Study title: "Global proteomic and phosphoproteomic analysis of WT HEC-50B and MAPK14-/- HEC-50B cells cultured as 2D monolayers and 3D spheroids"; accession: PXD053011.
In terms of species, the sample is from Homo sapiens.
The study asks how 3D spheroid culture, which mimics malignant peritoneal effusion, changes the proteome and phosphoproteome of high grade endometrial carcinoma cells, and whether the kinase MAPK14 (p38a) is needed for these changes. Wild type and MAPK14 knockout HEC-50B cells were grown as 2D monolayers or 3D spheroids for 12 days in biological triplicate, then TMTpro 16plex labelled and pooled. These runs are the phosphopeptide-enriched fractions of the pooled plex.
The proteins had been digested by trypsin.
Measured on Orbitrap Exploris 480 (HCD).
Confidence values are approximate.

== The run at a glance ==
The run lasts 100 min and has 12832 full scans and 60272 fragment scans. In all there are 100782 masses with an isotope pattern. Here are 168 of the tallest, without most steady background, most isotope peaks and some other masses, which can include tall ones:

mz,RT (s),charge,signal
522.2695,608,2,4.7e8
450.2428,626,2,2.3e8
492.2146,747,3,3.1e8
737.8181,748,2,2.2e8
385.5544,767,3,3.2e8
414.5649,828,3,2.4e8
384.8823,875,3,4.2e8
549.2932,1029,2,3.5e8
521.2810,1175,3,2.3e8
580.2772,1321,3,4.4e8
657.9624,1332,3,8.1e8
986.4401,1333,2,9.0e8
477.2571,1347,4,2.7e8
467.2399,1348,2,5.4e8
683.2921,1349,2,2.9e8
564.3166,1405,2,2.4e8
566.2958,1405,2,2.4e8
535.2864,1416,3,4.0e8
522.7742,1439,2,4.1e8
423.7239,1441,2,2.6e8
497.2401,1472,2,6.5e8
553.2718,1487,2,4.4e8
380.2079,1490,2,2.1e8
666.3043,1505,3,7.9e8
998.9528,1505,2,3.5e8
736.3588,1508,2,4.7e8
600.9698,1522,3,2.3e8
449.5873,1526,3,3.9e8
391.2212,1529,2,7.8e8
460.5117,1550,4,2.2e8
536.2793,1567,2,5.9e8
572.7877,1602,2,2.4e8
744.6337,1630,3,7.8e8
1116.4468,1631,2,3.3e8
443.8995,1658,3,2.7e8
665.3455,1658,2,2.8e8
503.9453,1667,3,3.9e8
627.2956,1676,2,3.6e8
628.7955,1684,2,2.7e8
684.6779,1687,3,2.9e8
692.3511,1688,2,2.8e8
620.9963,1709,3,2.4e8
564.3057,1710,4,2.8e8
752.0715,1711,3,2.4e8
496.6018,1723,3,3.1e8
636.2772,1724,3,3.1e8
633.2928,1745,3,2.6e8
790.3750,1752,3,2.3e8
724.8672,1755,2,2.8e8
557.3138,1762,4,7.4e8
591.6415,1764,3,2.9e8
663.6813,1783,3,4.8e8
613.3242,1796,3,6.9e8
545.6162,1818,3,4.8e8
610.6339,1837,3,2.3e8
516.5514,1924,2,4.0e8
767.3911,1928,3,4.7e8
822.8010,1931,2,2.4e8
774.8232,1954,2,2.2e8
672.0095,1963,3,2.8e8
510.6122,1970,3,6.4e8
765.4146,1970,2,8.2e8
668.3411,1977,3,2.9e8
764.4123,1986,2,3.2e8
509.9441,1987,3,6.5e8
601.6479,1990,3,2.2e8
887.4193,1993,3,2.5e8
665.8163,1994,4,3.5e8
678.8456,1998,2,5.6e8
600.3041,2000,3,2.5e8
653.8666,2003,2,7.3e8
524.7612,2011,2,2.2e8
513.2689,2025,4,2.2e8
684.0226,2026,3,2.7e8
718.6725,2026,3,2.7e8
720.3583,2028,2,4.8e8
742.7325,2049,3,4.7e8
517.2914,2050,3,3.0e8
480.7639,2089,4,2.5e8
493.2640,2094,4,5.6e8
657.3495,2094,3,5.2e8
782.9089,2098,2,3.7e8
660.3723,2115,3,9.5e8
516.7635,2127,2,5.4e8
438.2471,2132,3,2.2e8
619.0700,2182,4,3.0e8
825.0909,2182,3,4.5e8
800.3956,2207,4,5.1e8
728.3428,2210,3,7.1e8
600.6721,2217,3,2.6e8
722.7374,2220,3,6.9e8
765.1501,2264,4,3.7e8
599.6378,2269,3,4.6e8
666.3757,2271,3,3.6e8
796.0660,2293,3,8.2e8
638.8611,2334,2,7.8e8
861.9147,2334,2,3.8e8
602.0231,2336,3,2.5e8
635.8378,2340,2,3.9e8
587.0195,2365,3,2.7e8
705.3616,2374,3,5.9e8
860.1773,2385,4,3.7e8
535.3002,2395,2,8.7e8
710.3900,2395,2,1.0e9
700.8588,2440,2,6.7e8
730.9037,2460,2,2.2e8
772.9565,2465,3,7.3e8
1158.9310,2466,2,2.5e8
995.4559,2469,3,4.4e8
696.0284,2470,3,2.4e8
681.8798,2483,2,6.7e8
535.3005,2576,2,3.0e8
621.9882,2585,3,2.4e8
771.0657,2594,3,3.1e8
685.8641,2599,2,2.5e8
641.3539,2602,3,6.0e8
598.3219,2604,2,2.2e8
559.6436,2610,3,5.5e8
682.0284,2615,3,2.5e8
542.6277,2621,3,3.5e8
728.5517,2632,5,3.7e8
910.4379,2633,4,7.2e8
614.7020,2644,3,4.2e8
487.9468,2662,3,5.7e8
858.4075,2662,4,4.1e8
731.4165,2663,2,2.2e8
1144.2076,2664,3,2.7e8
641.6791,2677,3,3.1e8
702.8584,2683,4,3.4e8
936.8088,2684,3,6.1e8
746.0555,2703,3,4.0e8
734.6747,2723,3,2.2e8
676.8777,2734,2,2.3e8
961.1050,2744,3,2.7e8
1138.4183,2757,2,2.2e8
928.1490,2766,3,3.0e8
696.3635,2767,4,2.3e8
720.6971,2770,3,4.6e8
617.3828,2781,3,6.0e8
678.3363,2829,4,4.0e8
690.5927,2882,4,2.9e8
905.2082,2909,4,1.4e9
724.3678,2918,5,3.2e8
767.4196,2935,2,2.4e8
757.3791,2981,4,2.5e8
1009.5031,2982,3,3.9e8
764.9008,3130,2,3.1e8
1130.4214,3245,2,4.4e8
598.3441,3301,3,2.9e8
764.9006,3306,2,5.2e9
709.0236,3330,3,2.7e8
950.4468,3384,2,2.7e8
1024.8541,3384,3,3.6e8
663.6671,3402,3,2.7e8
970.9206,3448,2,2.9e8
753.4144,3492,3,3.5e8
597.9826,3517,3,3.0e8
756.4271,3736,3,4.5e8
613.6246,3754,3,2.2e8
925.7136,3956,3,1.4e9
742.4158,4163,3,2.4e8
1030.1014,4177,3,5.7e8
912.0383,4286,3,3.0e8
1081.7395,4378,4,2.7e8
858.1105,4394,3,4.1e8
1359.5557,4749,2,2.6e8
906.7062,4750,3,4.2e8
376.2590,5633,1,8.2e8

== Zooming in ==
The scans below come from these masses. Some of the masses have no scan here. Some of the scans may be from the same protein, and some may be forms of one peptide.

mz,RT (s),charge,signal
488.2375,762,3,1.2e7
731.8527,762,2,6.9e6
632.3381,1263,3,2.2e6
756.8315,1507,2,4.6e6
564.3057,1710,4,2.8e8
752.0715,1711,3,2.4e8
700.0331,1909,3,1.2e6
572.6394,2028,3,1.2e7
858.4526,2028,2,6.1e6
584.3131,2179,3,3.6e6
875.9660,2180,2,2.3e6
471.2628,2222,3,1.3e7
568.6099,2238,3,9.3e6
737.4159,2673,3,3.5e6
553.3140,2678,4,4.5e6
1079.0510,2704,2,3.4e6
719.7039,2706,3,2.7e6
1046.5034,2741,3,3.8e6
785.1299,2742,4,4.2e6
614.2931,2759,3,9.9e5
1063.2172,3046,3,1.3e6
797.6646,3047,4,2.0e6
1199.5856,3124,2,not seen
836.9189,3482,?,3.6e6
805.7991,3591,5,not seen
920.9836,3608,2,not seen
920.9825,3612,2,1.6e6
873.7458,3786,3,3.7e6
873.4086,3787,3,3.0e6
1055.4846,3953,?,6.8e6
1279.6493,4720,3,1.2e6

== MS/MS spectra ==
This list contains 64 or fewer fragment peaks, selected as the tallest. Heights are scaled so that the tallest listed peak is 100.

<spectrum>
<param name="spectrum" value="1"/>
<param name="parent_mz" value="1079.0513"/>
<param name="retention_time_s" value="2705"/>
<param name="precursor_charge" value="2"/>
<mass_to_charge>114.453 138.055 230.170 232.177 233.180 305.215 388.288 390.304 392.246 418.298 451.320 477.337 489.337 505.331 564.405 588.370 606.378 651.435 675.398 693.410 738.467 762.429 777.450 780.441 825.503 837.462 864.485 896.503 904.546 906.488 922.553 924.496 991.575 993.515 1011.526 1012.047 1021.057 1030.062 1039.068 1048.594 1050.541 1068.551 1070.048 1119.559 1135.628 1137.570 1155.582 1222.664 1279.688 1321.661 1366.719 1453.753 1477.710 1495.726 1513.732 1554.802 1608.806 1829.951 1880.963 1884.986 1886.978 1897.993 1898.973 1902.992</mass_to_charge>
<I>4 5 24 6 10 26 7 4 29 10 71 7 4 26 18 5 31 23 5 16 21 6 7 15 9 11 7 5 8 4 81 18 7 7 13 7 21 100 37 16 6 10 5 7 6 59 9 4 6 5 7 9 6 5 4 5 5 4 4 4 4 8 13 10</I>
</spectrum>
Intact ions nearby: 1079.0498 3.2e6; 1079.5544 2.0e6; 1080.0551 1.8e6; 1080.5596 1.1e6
Peak annotations: 305.215 [cleaved tag], 392.246 [b1], 451.320 [y1], 477.337 [a2], 505.331 [b2], 564.405 [y2], 588.370 [b3-H2O], 606.378 [b3], 651.435 [y3], 675.398 [b4-H2O], 693.410 [b4], 738.467 [y4], 762.429 [b5-H2O], 780.441 [b5], 825.503 [y5], 837.462 [b6], 896.503 [a7], 904.546 [y6-H2O], 906.488 [b7-H2O], 922.553 [y6], 924.496 [b7], 991.575 [y7-H3PO4], 993.515 [b8-H2O], 1011.526 [b8], 1030.062 [prec-H3PO4²⁺], 1048.594 [y8-H3PO4], 1050.541 [b9-H2O], 1068.551 [b9], 1070.048 [prec-H2O²⁺], 1135.628 [y9-H3PO4], 1137.570 [b10-H3PO4], 1222.664 [y10-H3PO4], 1279.688 [y11-H3PO4], 1321.661 [b12-H3PO4], 1366.719 [y12-H3PO4], 1453.753 [y13-H3PO4], 1495.726 [b14-H3PO4], 1554.802 [y14-H3PO4], 1608.806 [b15-H3PO4]
First choice: (tmtpro)-SLTSSGSSGS(ph)PSSSIK(tmtpro)
Conf.: 98%

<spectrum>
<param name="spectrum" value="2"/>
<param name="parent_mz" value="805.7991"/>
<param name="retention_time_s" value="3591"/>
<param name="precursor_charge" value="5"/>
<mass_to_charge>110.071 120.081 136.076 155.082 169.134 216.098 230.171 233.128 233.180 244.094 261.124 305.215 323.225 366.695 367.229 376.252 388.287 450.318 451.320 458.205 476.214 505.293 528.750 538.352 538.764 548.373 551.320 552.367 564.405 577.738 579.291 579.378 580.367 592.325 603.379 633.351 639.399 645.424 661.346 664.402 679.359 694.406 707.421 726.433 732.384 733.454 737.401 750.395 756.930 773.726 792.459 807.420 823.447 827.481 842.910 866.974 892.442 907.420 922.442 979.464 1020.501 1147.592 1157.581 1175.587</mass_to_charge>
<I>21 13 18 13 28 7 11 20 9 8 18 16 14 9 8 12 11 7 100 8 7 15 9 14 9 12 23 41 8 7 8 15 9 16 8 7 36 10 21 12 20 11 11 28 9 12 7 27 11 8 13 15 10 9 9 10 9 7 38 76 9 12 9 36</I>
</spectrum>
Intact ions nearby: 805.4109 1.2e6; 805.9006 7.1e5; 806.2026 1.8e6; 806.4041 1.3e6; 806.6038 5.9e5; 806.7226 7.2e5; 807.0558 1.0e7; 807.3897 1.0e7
Peak annotations: 136.076 [Imm-Y], 155.082 [int. GP], 216.098 [int. SQ], 233.128 [int. PY-CO], 244.094 [int. AGD], 261.124 [int. PY], 305.215 [cleaved tag], 376.252 [b1], 451.320 [y1], 476.214 [int. PYSQ], 505.293 [b2], 552.367 [y2], 592.325 [b3], 639.399 [y3], 661.346 [b4-H2O], 679.359 [b4], 726.433 [y4], 732.384 [b5-H2O], 750.395 [b5], 807.420 [b6], 827.481 [y5], 866.974 [y14-H3PO4²⁺], 922.442 [b7], 979.464 [b8], 1147.592 [a10], 1157.581 [b10-H2O], 1175.587 [b10]
First choice: (tmtpro)-AESSAGDGPVPYSQGSSSLIMPRPNS(ph)VAATSSTK(tmtpro)
Conf.: 50%
Alternatives: (tmtpro)-AESSAGDGPVPYS(ph)QGSSSLIMPRPNSVAATSSTK(tmtpro), probability 10%; (tmtpro)-AESSAGDGPVPYSQGS(ph)SSLIMPRPNSVAATSSTK(tmtpro), probability 10%; (tmtpro)-AESSAGDGPVPYSQGSS(ph)SLIMPRPNSVAATSSTK(tmtpro), probability 10%

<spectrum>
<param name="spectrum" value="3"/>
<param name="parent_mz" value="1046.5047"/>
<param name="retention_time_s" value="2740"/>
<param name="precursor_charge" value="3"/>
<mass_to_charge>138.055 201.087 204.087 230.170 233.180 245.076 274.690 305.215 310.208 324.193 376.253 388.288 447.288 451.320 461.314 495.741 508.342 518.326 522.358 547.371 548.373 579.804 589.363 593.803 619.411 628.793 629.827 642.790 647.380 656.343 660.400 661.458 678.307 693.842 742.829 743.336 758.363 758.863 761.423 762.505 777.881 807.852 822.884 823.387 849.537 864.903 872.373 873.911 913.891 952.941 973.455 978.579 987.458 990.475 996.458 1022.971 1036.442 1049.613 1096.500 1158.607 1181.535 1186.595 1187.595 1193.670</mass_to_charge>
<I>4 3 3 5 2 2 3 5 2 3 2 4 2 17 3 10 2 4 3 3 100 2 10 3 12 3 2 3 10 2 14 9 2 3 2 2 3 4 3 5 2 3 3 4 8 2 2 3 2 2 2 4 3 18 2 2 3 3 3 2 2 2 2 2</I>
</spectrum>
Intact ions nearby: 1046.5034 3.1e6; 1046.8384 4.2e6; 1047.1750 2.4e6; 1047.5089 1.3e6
Peak annotations: 201.087 [int. AE], 274.690 [y2²⁺], 305.215 [cleaved tag], 324.193 [b3²⁺], 451.320 [y1], 461.314 [b1], 495.741 [b6-H3PO4²⁺], 548.373 [y2], 593.803 [b8-H3PO4²⁺], 642.790 [b8²⁺], 647.380 [b3], 661.458 [y3], 678.307 [b9²⁺], 693.842 [b10-H3PO4²⁺], 742.829 [b10²⁺], 743.336 [b10²⁺ iso1], 758.363 [b11-H3PO4²⁺], 758.863 [b11-H3PO4²⁺ iso1], 761.423 [b4], 762.505 [y4], 822.884 [b12-H3PO4²⁺], 823.387 [b12-H3PO4²⁺ iso1], 849.537 [y5], 913.891 [b13-NH3²⁺], 978.579 [y6], 990.475 [b6-H3PO4], 1036.442 [b16-NH3²⁺], 1049.613 [y7], 1186.595 [b8-H3PO4], 1187.595 [b8-H3PO4 iso1], 1193.670 [y9]
First choice: (tmtpro)-RADNC(cam)S(ph)PVAEEETTGSAESTLPK(tmtpro)
Conf.: 99%

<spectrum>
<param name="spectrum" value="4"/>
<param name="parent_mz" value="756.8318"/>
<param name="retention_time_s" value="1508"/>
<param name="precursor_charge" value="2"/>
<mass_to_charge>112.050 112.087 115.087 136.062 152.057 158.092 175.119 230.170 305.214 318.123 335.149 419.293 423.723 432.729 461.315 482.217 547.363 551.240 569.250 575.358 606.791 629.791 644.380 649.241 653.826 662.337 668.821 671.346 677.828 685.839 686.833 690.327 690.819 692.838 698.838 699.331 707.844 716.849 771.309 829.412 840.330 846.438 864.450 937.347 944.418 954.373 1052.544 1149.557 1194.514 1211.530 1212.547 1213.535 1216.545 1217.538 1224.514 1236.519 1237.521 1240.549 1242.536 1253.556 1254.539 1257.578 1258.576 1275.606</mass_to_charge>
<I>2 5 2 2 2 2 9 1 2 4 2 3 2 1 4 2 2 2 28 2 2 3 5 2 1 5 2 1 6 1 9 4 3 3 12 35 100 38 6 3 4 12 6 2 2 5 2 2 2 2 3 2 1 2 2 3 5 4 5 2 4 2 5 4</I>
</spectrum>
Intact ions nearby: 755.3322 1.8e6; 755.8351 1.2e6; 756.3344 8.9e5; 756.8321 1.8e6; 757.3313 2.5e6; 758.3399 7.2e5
Peak annotations: 112.087 [Imm-R-NH3], 158.092 [y1-NH3], 175.119 [y1], 305.214 [cleaved tag], 318.123 [y2-NH3], 335.149 [y2], 423.723 [b5-H3PO4²⁺], 461.315 [b1], 482.217 [y3], 547.363 [a2], 551.240 [y4-H2O], 569.250 [y4], 575.358 [b2], 644.380 [b3-H3PO4], 707.844 [prec-H3PO4²⁺], 771.309 [y6], 840.330 [y7-H3PO4], 846.438 [b5-H3PO4], 944.418 [b5], 954.373 [y8-H3PO4]
First choice: (tmtpro)-RNS(ph)SDSFC(cam)R
Conf.: 98%

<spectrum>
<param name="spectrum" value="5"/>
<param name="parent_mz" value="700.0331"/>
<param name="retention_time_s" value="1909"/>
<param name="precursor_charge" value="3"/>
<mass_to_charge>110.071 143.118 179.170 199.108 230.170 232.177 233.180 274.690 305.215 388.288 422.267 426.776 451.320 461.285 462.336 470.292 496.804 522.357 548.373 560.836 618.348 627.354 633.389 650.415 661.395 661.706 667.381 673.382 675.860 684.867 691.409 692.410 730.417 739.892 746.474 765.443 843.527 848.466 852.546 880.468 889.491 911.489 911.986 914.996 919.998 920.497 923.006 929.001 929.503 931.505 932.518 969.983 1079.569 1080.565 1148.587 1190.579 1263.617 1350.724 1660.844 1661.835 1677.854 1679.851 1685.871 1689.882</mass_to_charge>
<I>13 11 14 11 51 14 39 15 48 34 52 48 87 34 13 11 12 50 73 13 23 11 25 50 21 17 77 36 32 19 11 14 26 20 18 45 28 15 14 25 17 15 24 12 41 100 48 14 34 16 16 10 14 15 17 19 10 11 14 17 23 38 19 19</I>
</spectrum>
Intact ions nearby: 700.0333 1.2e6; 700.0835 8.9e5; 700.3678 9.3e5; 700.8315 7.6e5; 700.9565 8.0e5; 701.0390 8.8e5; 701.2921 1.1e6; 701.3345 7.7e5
Peak annotations: 305.215 [cleaved tag], 426.776 [b2²⁺], 451.320 [y1], 461.285 [b3-H3PO4²⁺], 496.804 [b4-H3PO4²⁺], 522.357 [y2], 560.836 [b5-H3PO4²⁺], 618.348 [b6-H3PO4²⁺], 633.389 [y3-NH3], 650.415 [y3], 667.381 [prec-H3PO4³⁺], 675.860 [b7-H3PO4²⁺], 739.892 [b8-H3PO4²⁺], 765.443 [y4], 852.546 [b2], 880.468 [y5], 1079.569 [y7], 1080.565 [y7 iso1], 1148.587 [y8-H3PO4], 1263.617 [y9-H3PO4], 1350.724 [b7-H3PO4]
First choice: (tmtpro)-K(tmtpro)DS(ph)AQDDQAK(tmtpro)
Conf.: 90%

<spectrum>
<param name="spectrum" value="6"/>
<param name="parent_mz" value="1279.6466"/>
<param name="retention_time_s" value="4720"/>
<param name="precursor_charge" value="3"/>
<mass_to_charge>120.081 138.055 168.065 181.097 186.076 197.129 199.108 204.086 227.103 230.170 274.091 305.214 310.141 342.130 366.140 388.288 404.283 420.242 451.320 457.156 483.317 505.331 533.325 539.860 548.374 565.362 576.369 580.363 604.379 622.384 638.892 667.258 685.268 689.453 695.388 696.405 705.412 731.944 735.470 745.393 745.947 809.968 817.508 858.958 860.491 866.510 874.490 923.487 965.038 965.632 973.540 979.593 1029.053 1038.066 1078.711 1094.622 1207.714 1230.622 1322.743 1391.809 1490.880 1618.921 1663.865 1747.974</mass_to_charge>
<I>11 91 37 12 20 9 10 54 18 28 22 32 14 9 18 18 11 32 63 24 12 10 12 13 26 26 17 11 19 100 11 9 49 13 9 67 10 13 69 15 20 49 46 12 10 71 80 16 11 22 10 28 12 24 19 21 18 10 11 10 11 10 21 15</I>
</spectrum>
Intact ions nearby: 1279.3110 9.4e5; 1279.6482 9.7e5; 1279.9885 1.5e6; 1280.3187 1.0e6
Peak annotations: 181.097 [int. PT-H2O], 199.108 [int. PT], 227.103 [int. EP], 305.214 [cleaved tag], 342.130 [int. PED], 420.242 [b1], 451.320 [y1], 457.156 [int. PEDD], 483.317 [b3²⁺], 505.331 [a2], 533.325 [b2], 539.860 [b4²⁺], 565.362 [y2], 604.379 [b5²⁺], 622.384 [y3], 638.892 [b6-H3PO4²⁺], 685.268 [int. PEDDLD], 696.405 [b7-H3PO4²⁺], 735.470 [y4], 745.393 [b7²⁺], 809.968 [b9-H3PO4²⁺], 858.958 [b9²⁺], 866.510 [y5], 874.490 [b10-H3PO4²⁺], 923.487 [b10²⁺], 965.632 [b3], 973.540 [b12-H3PO4²⁺], 979.593 [y6], 1038.066 [b13-H3PO4²⁺], 1078.711 [b4], 1094.622 [y7], 1207.714 [y8], 1322.743 [y9], 1391.809 [b7-H3PO4], 1490.880 [b8-H3PO4], 1618.921 [b9-H3PO4], 1663.865 [y12], 1747.974 [b10-H3PO4]
First choice: (tmtpro)-DLK(tmtpro)IES(ph)DVQEPTEPEDDLDIMLGNK(tmtpro) as its M+1 isotope
Conf.: 99%

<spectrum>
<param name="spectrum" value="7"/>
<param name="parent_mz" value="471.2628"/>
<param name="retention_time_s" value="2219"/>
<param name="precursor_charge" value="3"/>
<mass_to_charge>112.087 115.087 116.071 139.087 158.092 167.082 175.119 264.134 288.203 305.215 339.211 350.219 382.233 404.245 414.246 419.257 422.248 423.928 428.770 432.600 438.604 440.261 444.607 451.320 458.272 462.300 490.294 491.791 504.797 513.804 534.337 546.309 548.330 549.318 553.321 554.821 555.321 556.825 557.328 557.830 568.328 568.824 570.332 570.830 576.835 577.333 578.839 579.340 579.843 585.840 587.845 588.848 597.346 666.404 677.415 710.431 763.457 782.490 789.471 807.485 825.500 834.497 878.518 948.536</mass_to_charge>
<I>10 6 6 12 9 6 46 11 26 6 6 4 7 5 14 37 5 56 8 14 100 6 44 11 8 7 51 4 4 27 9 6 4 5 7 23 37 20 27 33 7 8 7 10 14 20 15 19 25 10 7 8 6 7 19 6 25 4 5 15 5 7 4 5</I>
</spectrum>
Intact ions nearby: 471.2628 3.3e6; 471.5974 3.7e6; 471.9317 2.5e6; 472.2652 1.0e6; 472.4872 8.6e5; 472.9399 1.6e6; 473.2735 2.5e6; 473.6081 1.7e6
Peak annotations: 112.087 [Imm-R-NH3], 158.092 [y1-NH3], 175.119 [y1], 288.203 [y2], 305.215 [cleaved tag], 419.257 [b1], 428.770 [b5²⁺], 438.604 [prec-H3PO4³⁺], 458.272 [y4-H3PO4], 462.300 [a2], 490.294 [b2], 513.804 [b7-H3PO4²⁺]
First choice: (tmtpro)-NAPLRTS(ph)IR
Conf.: 80%
Alternatives: (tmtpro)-NAPLRT(ph)SIR, probability 15%

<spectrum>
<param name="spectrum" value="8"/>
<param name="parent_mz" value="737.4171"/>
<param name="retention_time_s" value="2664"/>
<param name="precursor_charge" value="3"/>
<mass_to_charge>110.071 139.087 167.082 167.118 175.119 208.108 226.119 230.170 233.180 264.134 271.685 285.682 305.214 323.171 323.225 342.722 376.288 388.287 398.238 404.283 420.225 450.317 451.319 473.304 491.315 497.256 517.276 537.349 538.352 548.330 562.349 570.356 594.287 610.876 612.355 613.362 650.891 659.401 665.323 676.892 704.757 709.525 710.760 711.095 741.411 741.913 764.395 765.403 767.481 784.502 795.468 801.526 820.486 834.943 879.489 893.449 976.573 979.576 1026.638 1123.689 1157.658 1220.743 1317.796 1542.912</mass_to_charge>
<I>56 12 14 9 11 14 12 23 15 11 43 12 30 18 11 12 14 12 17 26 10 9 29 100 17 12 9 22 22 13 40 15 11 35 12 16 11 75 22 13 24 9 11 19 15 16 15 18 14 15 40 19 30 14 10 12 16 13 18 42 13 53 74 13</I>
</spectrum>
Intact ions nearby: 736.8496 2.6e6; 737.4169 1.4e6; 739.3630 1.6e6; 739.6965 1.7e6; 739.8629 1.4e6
Peak annotations: 226.119 [int. PQ], 305.214 [cleaved tag], 323.171 [int. PPQ], 376.288 [a1], 404.283 [b1], 420.225 [int. PPQP], 451.319 [y1], 473.304 [b2-H3PO4], 517.276 [int. PPQPP], 562.349 [y7²⁺], 570.356 [b3-H3PO4], 610.876 [y8²⁺], 650.891 [y9-NH3²⁺], 659.401 [y9²⁺], 704.757 [prec-H3PO4³⁺], 784.502 [y4-NH3], 795.468 [b5-H3PO4], 801.526 [y4], 820.486 [y12²⁺], 893.449 [b5], 1026.638 [y6], 1123.689 [y7], 1220.743 [y8], 1317.796 [y9], 1542.912 [y11]
First choice: (tmtpro)-VS(ph)PPQPPPPQPPRK(tmtpro)
Conf.: 99%

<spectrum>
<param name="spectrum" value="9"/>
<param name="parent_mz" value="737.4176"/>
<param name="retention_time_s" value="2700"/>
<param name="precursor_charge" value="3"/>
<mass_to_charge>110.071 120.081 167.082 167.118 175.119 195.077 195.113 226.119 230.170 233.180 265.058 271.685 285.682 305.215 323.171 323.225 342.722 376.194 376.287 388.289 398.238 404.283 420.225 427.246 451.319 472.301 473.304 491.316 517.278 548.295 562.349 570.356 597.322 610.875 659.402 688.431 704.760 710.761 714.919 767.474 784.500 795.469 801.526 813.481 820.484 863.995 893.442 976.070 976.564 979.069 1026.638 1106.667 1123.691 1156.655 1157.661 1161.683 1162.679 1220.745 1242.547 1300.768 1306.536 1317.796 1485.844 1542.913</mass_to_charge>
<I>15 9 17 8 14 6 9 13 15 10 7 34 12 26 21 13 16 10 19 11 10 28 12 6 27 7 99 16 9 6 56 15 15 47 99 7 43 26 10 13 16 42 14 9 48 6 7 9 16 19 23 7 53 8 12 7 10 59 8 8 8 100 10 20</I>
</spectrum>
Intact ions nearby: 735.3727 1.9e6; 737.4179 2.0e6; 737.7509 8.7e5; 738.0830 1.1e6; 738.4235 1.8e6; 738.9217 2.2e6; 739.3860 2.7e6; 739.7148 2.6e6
Same precursor as scan 8. The peaks in common include scan 8's y7, y7²⁺, y8, y8²⁺, y9, y9²⁺, y11 and y12²⁺.
Peak annotations: 167.118 [int. PP-CO], 195.113 [int. PP], 226.119 [int. PQ], 265.058 [int. S(ph)P], 305.215 [cleaved tag], 323.171 [int. PPQ], 376.287 [a1], 404.283 [b1], 420.225 [int. PPQP], 451.319 [y1], 473.304 [b2-H3PO4], 517.278 [int. PPQPP], 562.349 [y7²⁺], 570.356 [b3-H3PO4], 610.875 [y8²⁺], 659.402 [y9²⁺], 704.760 [prec-H3PO4³⁺], 714.919 [y10-NH3²⁺], 784.500 [y4-NH3], 795.469 [b5-H3PO4], 801.526 [y4], 820.484 [y12²⁺], 893.442 [b5], 1026.638 [y6], 1106.667 [y7-NH3], 1123.691 [y7], 1220.745 [y8], 1300.768 [y9-NH3], 1317.796 [y9], 1542.913 [y11]
First choice: (tmtpro)-VS(ph)PPQPPPPQPPRK(tmtpro)
Conf.: 99%

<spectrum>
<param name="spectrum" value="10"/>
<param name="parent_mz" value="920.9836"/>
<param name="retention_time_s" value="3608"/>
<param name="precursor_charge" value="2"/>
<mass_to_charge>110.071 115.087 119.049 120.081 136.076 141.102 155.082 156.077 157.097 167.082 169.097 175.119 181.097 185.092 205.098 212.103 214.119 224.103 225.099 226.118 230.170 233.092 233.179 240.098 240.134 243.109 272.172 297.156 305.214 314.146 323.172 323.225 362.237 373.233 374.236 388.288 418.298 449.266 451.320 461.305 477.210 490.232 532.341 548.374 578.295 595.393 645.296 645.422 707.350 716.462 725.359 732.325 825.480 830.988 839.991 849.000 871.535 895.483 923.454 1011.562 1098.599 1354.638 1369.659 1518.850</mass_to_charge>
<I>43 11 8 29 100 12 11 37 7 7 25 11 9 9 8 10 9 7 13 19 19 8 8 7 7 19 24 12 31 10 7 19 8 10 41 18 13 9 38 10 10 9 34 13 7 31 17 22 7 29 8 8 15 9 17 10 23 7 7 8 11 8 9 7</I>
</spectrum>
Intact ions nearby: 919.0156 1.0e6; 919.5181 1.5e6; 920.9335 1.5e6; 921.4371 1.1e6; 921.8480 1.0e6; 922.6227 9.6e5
Peak annotations: 175.119 [y1], 272.172 [y2], 305.214 [cleaved tag], 362.237 [b1], 461.305 [b2], 595.393 [y5], 895.483 [b6]
First choice: (tmtpro)-GVSM(ox)SLPSS(ph)PLLPR
Conf.: 65%
Alternatives: (tmtpro)-GVSM(ox)SLPS(ph)SPLLPR, probability 20%

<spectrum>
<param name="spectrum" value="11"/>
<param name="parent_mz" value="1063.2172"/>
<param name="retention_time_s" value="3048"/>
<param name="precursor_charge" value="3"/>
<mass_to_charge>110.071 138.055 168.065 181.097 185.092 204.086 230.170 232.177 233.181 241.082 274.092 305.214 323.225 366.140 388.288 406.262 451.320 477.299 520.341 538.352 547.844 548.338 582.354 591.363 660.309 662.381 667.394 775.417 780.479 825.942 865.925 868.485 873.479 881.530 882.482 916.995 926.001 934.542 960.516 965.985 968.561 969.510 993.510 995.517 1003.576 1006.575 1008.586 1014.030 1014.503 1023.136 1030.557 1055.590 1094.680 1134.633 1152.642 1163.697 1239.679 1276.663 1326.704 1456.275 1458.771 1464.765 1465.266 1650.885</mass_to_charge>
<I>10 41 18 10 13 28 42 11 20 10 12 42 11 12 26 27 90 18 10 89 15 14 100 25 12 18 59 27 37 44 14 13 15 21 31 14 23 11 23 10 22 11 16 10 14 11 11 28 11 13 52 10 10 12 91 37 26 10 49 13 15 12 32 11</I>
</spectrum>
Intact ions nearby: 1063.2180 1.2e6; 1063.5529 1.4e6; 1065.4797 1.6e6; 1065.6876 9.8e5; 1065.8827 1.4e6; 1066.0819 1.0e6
Peak annotations: 185.092 [int. SP], 305.214 [cleaved tag], 406.262 [b1], 451.320 [y1], 477.299 [b2], 520.341 [a3], 538.352 [y2], 547.844 [b5²⁺], 548.338 [b3], 582.354 [b6-H3PO4²⁺], 662.381 [b4], 667.394 [y3], 775.417 [b9-H3PO4²⁺], 780.479 [y4], 825.942 [b10-H3PO4²⁺], 865.925 [b10-H2O²⁺], 881.530 [y5], 882.482 [b11-H3PO4²⁺], 926.001 [b12-H3PO4²⁺], 965.985 [b12-H2O²⁺], 968.561 [y6], 969.510 [b13-H3PO4²⁺], 1030.557 [prec-H3PO4³⁺], 1055.590 [y7], 1094.680 [b5], 1134.633 [y8-H2O], 1152.642 [y8], 1163.697 [b6-H3PO4], 1239.679 [y9], 1276.663 [b19-H3PO4²⁺], 1326.704 [y10], 1650.885 [b10-H3PO4]
First choice: (tmtpro)-TAANK(tmtpro)S(ph)PC(cam)ETISSPSSTLESK(tmtpro)
Conf.: 99%

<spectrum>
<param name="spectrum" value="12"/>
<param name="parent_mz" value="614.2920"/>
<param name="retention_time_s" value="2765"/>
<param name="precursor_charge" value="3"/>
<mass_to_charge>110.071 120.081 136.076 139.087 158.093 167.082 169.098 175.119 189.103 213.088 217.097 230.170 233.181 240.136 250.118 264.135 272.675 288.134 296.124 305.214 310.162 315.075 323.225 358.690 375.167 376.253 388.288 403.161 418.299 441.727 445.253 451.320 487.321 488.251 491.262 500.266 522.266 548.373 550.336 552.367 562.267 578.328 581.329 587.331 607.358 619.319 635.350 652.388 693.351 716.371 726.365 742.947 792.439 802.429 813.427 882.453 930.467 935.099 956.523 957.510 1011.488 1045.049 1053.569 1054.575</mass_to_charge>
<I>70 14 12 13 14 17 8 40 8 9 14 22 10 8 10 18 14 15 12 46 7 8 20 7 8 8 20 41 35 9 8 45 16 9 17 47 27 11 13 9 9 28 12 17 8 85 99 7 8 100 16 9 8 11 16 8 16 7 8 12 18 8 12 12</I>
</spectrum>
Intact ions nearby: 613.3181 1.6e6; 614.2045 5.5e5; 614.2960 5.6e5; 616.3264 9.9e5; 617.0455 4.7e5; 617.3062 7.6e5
Peak annotations: 136.076 [Imm-Y], 158.093 [y1-NH3], 175.119 [y1], 305.214 [cleaved tag], 310.162 [y5²⁺], 358.690 [y6²⁺], 418.299 [b1], 441.727 [y8-H3PO4²⁺], 522.266 [y4], 550.336 [a2], 578.328 [b2], 607.358 [a3], 619.319 [y5], 635.350 [b3], 716.371 [y6], 813.427 [y7], 882.453 [y8-H3PO4], 930.467 [b6-H3PO4], 1011.488 [y9-H3PO4]
First choice: (tmtpro)-LC(cam)GPES(ph)PPPPYSR
Conf.: 99%

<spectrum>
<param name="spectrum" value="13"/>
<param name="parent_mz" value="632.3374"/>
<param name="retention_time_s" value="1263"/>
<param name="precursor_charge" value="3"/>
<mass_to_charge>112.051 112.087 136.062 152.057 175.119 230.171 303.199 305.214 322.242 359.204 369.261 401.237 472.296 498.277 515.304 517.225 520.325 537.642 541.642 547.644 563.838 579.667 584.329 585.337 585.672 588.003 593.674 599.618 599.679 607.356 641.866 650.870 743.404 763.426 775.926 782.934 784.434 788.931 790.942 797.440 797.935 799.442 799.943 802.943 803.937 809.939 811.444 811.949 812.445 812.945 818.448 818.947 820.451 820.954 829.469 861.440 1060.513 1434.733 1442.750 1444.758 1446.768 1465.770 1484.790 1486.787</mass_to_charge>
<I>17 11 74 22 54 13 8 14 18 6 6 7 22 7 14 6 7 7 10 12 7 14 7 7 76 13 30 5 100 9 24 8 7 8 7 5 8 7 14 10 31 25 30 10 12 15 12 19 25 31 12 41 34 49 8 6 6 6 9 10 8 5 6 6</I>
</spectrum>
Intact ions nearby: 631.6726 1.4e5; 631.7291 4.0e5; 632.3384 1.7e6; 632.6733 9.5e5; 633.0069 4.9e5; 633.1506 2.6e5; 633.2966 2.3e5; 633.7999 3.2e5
Peak annotations: 112.087 [Imm-R-NH3], 175.119 [y1], 305.214 [cleaved tag], 369.261 [b1²⁺], 498.277 [y4-NH3], 515.304 [y4], 520.325 [b5²⁺], 563.838 [b6²⁺], 584.329 [y5-H3PO4], 599.679 [prec-H3PO4³⁺], 607.356 [b7²⁺], 641.866 [b8-H3PO4²⁺], 811.949 [b11-H3PO4²⁺], 812.445 [b11-H3PO4²⁺ iso1], 812.945 [b11-H3PO4²⁺ iso2], 1060.513 [y11-H3PO4]
First choice: (tmtpro)-K(tmtpro)GGSTSSS(ph)PSRR
Conf.: 95%

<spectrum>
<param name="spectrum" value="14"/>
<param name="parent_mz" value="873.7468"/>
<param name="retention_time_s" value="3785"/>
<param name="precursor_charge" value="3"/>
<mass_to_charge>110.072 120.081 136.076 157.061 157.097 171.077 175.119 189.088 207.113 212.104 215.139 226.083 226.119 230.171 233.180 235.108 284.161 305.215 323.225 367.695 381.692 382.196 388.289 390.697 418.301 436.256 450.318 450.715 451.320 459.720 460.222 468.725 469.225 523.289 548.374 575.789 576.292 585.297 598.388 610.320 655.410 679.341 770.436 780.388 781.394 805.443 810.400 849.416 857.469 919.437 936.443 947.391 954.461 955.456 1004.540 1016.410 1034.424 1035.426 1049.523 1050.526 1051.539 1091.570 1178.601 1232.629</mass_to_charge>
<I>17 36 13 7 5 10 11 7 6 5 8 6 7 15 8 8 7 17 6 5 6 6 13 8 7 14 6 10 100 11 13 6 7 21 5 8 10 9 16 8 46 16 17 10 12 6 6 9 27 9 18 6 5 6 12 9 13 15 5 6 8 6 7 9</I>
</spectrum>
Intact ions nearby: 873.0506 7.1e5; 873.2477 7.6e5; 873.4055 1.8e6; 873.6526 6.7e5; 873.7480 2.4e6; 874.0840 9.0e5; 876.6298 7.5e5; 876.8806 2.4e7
Peak annotations: 120.081 [Imm-F], 171.077 [int. TS-H2O], 189.088 [int. TS], 207.113 [int. SF-CO], 215.139 [int. LT], 235.108 [int. SF], 305.215 [cleaved tag], 436.256 [b1], 451.320 [y1], 523.289 [b2], 598.388 [y2], 610.320 [b3], 655.410 [y3], 679.341 [b4-H3PO4], 770.436 [y4], 780.388 [b5-H3PO4], 781.394 [b5-H3PO4 iso1], 857.469 [y5], 947.391 [b6-H2O], 954.461 [b7-H3PO4], 955.456 [b7-H3PO4 iso1], 1004.540 [y6], 1034.424 [b7-H2O], 1035.426 [b7-H2O iso1], 1091.570 [y7], 1178.601 [y8]
First choice: (tmtpro)-MSSS(ph)TSSLTSSSSFSDGFK(tmtpro) as its M+1 isotope
Conf.: 80%
Alternatives: (tmtpro)-MSSST(ph)SSLTSSSSFSDGFK(tmtpro) as its M+1 isotope, probability 10%

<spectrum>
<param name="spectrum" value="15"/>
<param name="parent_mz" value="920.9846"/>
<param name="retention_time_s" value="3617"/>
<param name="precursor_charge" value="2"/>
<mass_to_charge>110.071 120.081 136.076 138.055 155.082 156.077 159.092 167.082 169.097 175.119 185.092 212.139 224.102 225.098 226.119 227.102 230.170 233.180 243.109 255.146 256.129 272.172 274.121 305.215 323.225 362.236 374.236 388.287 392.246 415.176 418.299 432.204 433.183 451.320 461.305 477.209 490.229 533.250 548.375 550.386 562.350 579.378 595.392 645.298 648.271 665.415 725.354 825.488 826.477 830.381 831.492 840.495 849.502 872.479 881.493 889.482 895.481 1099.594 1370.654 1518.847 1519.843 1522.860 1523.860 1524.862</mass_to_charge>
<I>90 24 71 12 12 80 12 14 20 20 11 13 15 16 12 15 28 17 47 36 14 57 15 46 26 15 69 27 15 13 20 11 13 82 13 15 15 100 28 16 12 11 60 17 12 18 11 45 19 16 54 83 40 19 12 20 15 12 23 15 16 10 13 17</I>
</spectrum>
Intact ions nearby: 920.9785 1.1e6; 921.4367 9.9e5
Peak annotations: 175.119 [y1], 255.146 [y2-NH3], 272.172 [y2], 305.215 [cleaved tag], 362.236 [b1], 461.305 [b2], 595.392 [y5], 831.492 [b6-CH4SO], 895.481 [b6]
First choice: (tmtpro)-GVSM(ox)SLPSS(ph)PLLPR
Conf.: 70%
Alternatives: (tmtpro)-GVSM(ox)SLPS(ph)SPLLPR, probability 15%

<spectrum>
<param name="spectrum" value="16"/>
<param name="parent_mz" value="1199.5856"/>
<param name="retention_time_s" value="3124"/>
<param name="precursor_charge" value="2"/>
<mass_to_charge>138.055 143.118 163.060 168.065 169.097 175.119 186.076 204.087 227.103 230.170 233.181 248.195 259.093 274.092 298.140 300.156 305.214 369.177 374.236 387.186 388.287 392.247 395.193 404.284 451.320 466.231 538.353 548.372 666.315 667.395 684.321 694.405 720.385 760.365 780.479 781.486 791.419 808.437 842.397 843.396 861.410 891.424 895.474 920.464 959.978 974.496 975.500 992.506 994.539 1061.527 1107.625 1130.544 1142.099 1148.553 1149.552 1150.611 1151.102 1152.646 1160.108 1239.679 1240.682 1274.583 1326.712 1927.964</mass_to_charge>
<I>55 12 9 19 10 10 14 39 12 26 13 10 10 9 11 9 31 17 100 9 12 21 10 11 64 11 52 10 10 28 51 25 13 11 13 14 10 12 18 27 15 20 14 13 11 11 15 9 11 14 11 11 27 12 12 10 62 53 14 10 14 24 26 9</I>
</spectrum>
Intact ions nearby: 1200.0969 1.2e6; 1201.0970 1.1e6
Relative to scan 11, this peptide measures about 789.47 Da lighter. Recurring here: that scan's y1, y2, y3, y4, y8, y9 and y10.
Peak annotations: 305.214 [cleaved tag], 451.320 [y1], 538.353 [y2], 667.395 [y3], 760.365 [b4-H3PO4], 780.479 [y4], 861.410 [b5-H3PO4], 974.496 [b6-H3PO4], 1061.527 [b7-H3PO4], 1148.553 [b8-H3PO4], 1149.552 [b8-H3PO4 iso1], 1150.611 [prec-H3PO4²⁺], 1152.646 [y8], 1239.679 [y9], 1240.682 [y9 iso1], 1326.712 [y10]
First choice: (tmtpro)-S(ph)PC(cam)ETISSPSSTLESK(tmtpro)
Conf.: 90%
Alternatives: (tmtpro)-SPC(cam)ET(ph)ISSPSSTLESK(tmtpro), probability 5%

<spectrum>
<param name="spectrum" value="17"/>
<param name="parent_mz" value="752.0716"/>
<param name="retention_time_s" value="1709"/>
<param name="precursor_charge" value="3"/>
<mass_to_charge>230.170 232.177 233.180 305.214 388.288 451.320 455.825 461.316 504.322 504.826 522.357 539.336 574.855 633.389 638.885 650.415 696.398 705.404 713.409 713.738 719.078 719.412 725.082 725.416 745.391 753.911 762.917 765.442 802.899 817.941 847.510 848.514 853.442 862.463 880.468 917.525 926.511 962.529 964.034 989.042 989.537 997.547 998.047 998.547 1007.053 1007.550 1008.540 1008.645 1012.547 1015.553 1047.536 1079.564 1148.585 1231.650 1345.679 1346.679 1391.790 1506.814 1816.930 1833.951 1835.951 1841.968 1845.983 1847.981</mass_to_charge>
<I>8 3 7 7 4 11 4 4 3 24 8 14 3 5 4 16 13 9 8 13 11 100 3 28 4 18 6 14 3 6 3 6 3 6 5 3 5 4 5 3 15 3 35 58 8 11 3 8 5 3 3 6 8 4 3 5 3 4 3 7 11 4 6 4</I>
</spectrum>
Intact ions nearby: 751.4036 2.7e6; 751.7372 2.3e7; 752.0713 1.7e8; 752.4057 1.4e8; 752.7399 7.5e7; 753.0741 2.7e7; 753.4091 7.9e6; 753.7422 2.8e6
Relative to scan 5, this peptide measures about 156.12 Da heavier. Recurring here: scan 5's y1, y2, y3, y4, y5 and y7. Moved by the same mass, divided by the ion's charge: that scan's b2 to 1008.645 (b3 here), b2²⁺ to 504.826 (b3²⁺ here).
Peak annotations: 305.214 [cleaved tag], 451.320 [y1], 461.316 [b1], 504.826 [b3²⁺], 522.357 [y2], 539.336 [b4-H3PO4²⁺], 574.855 [b5-H3PO4²⁺], 633.389 [y3-NH3], 638.885 [b6-H3PO4²⁺], 650.415 [y3], 696.398 [b7-H3PO4²⁺], 719.412 [prec-H3PO4³⁺], 745.391 [b7²⁺], 753.911 [b8-H3PO4²⁺], 765.442 [y4], 802.899 [b8²⁺], 817.941 [b9-H3PO4²⁺], 862.463 [y5-H2O], 880.468 [y5], 1008.645 [b3], 1079.564 [y7], 1148.585 [y8-H3PO4], 1391.790 [b7-H3PO4], 1506.814 [b8-H3PO4]
First choice: (tmtpro)-RK(tmtpro)DS(ph)AQDDQAK(tmtpro)
Conf.: 99%

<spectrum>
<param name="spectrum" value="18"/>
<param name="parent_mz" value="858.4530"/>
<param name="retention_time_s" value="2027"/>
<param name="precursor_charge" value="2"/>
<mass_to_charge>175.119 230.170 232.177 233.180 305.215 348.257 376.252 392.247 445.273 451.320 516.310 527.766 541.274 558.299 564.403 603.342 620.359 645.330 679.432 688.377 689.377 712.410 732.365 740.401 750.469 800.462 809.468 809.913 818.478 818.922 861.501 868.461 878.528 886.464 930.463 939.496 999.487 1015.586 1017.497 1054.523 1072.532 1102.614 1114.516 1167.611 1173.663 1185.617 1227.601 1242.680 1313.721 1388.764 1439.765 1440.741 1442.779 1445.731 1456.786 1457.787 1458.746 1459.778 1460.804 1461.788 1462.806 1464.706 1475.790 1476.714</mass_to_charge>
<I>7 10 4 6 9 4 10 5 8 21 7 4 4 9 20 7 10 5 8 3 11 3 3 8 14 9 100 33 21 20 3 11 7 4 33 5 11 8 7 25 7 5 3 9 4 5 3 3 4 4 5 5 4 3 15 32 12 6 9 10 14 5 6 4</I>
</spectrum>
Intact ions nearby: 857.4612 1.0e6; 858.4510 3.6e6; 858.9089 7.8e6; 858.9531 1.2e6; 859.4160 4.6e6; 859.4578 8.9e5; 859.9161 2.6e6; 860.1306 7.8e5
Peak annotations: 305.215 [cleaved tag], 348.257 [a1], 376.252 [b1], 445.273 [b2-H3PO4], 451.320 [y1], 516.310 [b3-H3PO4], 527.766 [b8-H3PO4²⁺], 564.403 [y2], 603.342 [b4-H3PO4], 679.432 [y3], 740.401 [b5-H3PO4], 750.469 [y4], 809.468 [prec-H3PO4²⁺], 861.501 [y5-NH3], 868.461 [b6-H3PO4], 878.528 [y5], 939.496 [b7-H3PO4], 1015.586 [y6], 1054.523 [b8-H3PO4], 1102.614 [y7], 1167.611 [b9-H3PO4], 1173.663 [y8], 1242.680 [y9-H3PO4]
First choice: (tmtpro)-AS(ph)ASHQADIK(tmtpro)
Conf.: 99%

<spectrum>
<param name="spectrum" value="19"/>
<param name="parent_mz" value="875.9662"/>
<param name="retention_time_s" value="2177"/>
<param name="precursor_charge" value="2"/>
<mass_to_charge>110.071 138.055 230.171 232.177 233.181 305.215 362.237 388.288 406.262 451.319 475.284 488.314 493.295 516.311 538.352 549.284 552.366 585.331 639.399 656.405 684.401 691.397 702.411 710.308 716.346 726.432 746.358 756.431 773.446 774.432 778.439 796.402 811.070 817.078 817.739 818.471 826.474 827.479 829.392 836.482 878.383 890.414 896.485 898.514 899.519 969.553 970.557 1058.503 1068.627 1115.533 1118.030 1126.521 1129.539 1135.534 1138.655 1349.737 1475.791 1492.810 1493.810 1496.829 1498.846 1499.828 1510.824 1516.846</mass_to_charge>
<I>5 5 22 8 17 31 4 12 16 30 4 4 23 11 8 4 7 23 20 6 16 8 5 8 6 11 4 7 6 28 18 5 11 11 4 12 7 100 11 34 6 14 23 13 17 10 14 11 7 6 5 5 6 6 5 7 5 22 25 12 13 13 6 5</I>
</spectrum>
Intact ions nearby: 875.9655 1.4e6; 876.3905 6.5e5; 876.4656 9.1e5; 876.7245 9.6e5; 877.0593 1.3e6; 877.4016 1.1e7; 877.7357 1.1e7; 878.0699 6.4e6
Peak annotations: 305.215 [cleaved tag], 451.319 [y1], 488.314 [a2], 516.311 [b2], 552.366 [y2], 585.331 [b3-H3PO4], 639.399 [y3], 684.401 [b4-H3PO4], 726.432 [y4], 826.474 [b6-H3PO4], 827.479 [y5], 898.514 [y6], 969.553 [y7], 1068.627 [y8]
First choice: (tmtpro)-PNS(ph)VAATSSTK(tmtpro)
Conf.: 99%

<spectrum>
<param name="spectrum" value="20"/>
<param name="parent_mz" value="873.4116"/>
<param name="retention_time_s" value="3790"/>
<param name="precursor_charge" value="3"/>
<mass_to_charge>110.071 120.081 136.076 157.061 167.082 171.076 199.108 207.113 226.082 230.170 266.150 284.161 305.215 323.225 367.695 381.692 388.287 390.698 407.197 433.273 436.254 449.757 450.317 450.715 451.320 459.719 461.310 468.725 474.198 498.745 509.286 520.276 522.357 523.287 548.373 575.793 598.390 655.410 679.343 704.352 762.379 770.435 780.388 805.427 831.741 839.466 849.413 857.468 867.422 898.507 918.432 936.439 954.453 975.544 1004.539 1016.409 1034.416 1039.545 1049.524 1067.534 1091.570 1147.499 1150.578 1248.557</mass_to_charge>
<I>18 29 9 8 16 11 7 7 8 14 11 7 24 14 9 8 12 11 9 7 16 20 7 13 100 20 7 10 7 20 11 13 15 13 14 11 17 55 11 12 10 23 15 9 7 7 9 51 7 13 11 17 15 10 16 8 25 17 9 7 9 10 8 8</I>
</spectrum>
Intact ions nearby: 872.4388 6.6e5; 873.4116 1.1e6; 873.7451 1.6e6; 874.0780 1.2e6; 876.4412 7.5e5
Peak annotations: 120.081 [Imm-F], 305.215 [cleaved tag], 436.254 [b1], 451.320 [y1], 523.287 [b2], 598.390 [y2], 655.410 [y3], 679.343 [b4-H3PO4], 770.435 [y4], 780.388 [b5-H3PO4], 839.466 [y5-H2O], 857.468 [y5], 954.453 [b7-H3PO4], 1004.539 [y6], 1034.416 [b7-H2O], 1067.534 [b8-H3PO4], 1091.570 [y7], 1147.499 [b8-H2O], 1248.557 [b9-H2O]
First choice: (tmtpro)-MSSS(ph)TSSLTSSSSFSDGFK(tmtpro)
Conf.: 45%
Alternatives: (tmtpro)-MSS(ph)STSSLTSSSSFSDGFK(tmtpro), probability 35%; (tmtpro)-MSSST(ph)SSLTSSSSFSDGFK(tmtpro), probability 15%

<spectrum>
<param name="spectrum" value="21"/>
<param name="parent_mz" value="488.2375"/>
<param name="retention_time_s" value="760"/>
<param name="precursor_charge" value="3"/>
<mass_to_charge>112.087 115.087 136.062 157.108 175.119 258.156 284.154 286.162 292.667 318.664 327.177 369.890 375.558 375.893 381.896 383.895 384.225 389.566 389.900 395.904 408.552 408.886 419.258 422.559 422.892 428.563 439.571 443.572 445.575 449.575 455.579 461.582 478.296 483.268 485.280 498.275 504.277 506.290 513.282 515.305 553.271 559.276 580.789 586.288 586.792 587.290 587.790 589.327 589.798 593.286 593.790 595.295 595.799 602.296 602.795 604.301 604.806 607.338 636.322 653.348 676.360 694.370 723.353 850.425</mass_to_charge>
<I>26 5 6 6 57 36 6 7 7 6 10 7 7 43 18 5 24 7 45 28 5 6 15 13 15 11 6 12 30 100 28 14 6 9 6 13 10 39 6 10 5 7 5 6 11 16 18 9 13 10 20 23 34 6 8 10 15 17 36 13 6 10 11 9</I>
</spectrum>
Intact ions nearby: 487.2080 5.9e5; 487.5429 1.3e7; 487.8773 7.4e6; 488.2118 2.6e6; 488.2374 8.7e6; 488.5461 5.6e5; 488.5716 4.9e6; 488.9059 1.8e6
Peak annotations: 112.087 [Imm-R-NH3], 157.108 [y1-H2O], 175.119 [y1], 258.156 [y4²⁺], 292.667 [y5-H3PO4²⁺], 419.258 [b2], 455.579 [prec-H3PO4³⁺], 478.296 [a3], 498.275 [y4-NH3], 506.290 [b3], 515.305 [y4], 589.327 [b4-H2O], 607.338 [b4], 676.360 [b5-H2O], 694.370 [b5], 850.425 [b7-H3PO4]
First choice: (tmtpro)-GGSTSSS(ph)PSRR
Conf.: 95%

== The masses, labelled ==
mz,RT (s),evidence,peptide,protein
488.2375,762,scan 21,(tmtpro)-GGSTSSS(ph)PSRR,LBR
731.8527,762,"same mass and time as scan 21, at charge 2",(tmtpro)-GGSTSSS(ph)PSRR,LBR
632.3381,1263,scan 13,(tmtpro)-K(tmtpro)GGSTSSS(ph)PSRR,LBR
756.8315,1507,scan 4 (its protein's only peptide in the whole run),(tmtpro)-RNS(ph)SDSFC(cam)R,TTC14 (rests on one peptide)
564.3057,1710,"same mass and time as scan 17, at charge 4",(tmtpro)-RK(tmtpro)DS(ph)AQDDQAK(tmtpro),FLII
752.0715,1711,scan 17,(tmtpro)-RK(tmtpro)DS(ph)AQDDQAK(tmtpro),FLII
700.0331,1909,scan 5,(tmtpro)-K(tmtpro)DS(ph)AQDDQAK(tmtpro),FLII
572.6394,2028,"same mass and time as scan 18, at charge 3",(tmtpro)-AS(ph)ASHQADIK(tmtpro),LBR
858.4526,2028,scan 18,(tmtpro)-AS(ph)ASHQADIK(tmtpro),LBR
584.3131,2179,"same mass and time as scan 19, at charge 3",(tmtpro)-PNS(ph)VAATSSTK(tmtpro),TANC1
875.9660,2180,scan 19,(tmtpro)-PNS(ph)VAATSSTK(tmtpro),TANC1
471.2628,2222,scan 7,(tmtpro)-NAPLRTS(ph)IR (site uncertain),TANC1
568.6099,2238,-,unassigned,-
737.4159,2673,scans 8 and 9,(tmtpro)-VS(ph)PPQPPPPQPPRK(tmtpro),SF1
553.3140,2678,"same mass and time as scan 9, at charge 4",(tmtpro)-VS(ph)PPQPPPPQPPRK(tmtpro),SF1
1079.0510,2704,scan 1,(tmtpro)-SLTSSGSSGS(ph)PSSSIK(tmtpro),TANC1
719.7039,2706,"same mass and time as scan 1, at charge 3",(tmtpro)-SLTSSGSSGS(ph)PSSSIK(tmtpro),TANC1
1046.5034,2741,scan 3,(tmtpro)-RADNC(cam)S(ph)PVAEEETTGSAESTLPK(tmtpro),TANC1
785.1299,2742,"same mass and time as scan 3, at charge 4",(tmtpro)-RADNC(cam)S(ph)PVAEEETTGSAESTLPK(tmtpro),TANC1
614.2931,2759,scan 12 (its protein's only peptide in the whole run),(tmtpro)-LC(cam)GPES(ph)PPPPYSR,SMAD6 (rests on one peptide)
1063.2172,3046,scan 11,(tmtpro)-TAANK(tmtpro)S(ph)PC(cam)ETISSPSSTLESK(tmtpro),TANC1
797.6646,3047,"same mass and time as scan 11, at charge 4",(tmtpro)-TAANK(tmtpro)S(ph)PC(cam)ETISSPSSTLESK(tmtpro),TANC1
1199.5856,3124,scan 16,(tmtpro)-S(ph)PC(cam)ETISSPSSTLESK(tmtpro) (site uncertain),TANC1
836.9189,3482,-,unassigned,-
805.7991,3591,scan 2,(tmtpro)-AESSAGDGPVPYSQGSSSLIMPRPNS(ph)VAATSSTK(tmtpro) (uncertain),"TANC1, if the peptide is right"
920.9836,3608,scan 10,(tmtpro)-GVSM(ox)SLPSS(ph)PLLPR (site uncertain),TANC1
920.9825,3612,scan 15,(tmtpro)-GVSM(ox)SLPSS(ph)PLLPR (site uncertain),TANC1
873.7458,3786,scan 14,(tmtpro)-MSSS(ph)TSSLTSSSSFSDGFK(tmtpro) as its M+1 isotope (site uncertain),TANC1
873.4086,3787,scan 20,(tmtpro)-MSSS(ph)TSSLTSSSSFSDGFK(tmtpro) (site uncertain),TANC1
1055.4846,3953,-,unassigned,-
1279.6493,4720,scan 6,(tmtpro)-DLK(tmtpro)IES(ph)DVQEPTEPEDDLDIMLGNK(tmtpro) as its M+1 isotope,EIF2S2

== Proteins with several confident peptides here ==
- Scans 1, 3, 7, 10, 11, 14, 15, 16, 19 and 20: 8 peptides of Protein TANC1 (TANC1, Q9C0D5). These scans cover residues 59-72, 202-222, 265-287, 311-321, 333-341 and 1659-1693 of its 1861 residues. Scan 2 may belong here too.
- Scans 5 and 17: 2 peptides of Protein flightless-1 homolog (FLII, Q13045). These scans cover residues 433-443 of its 1269 residues.
- Scans 13, 18 and 21: 3 peptides of Delta(14)-sterol reductase LBR (LBR, Q14739). These scans cover residues 64-75 and 98-107 of its 615 residues.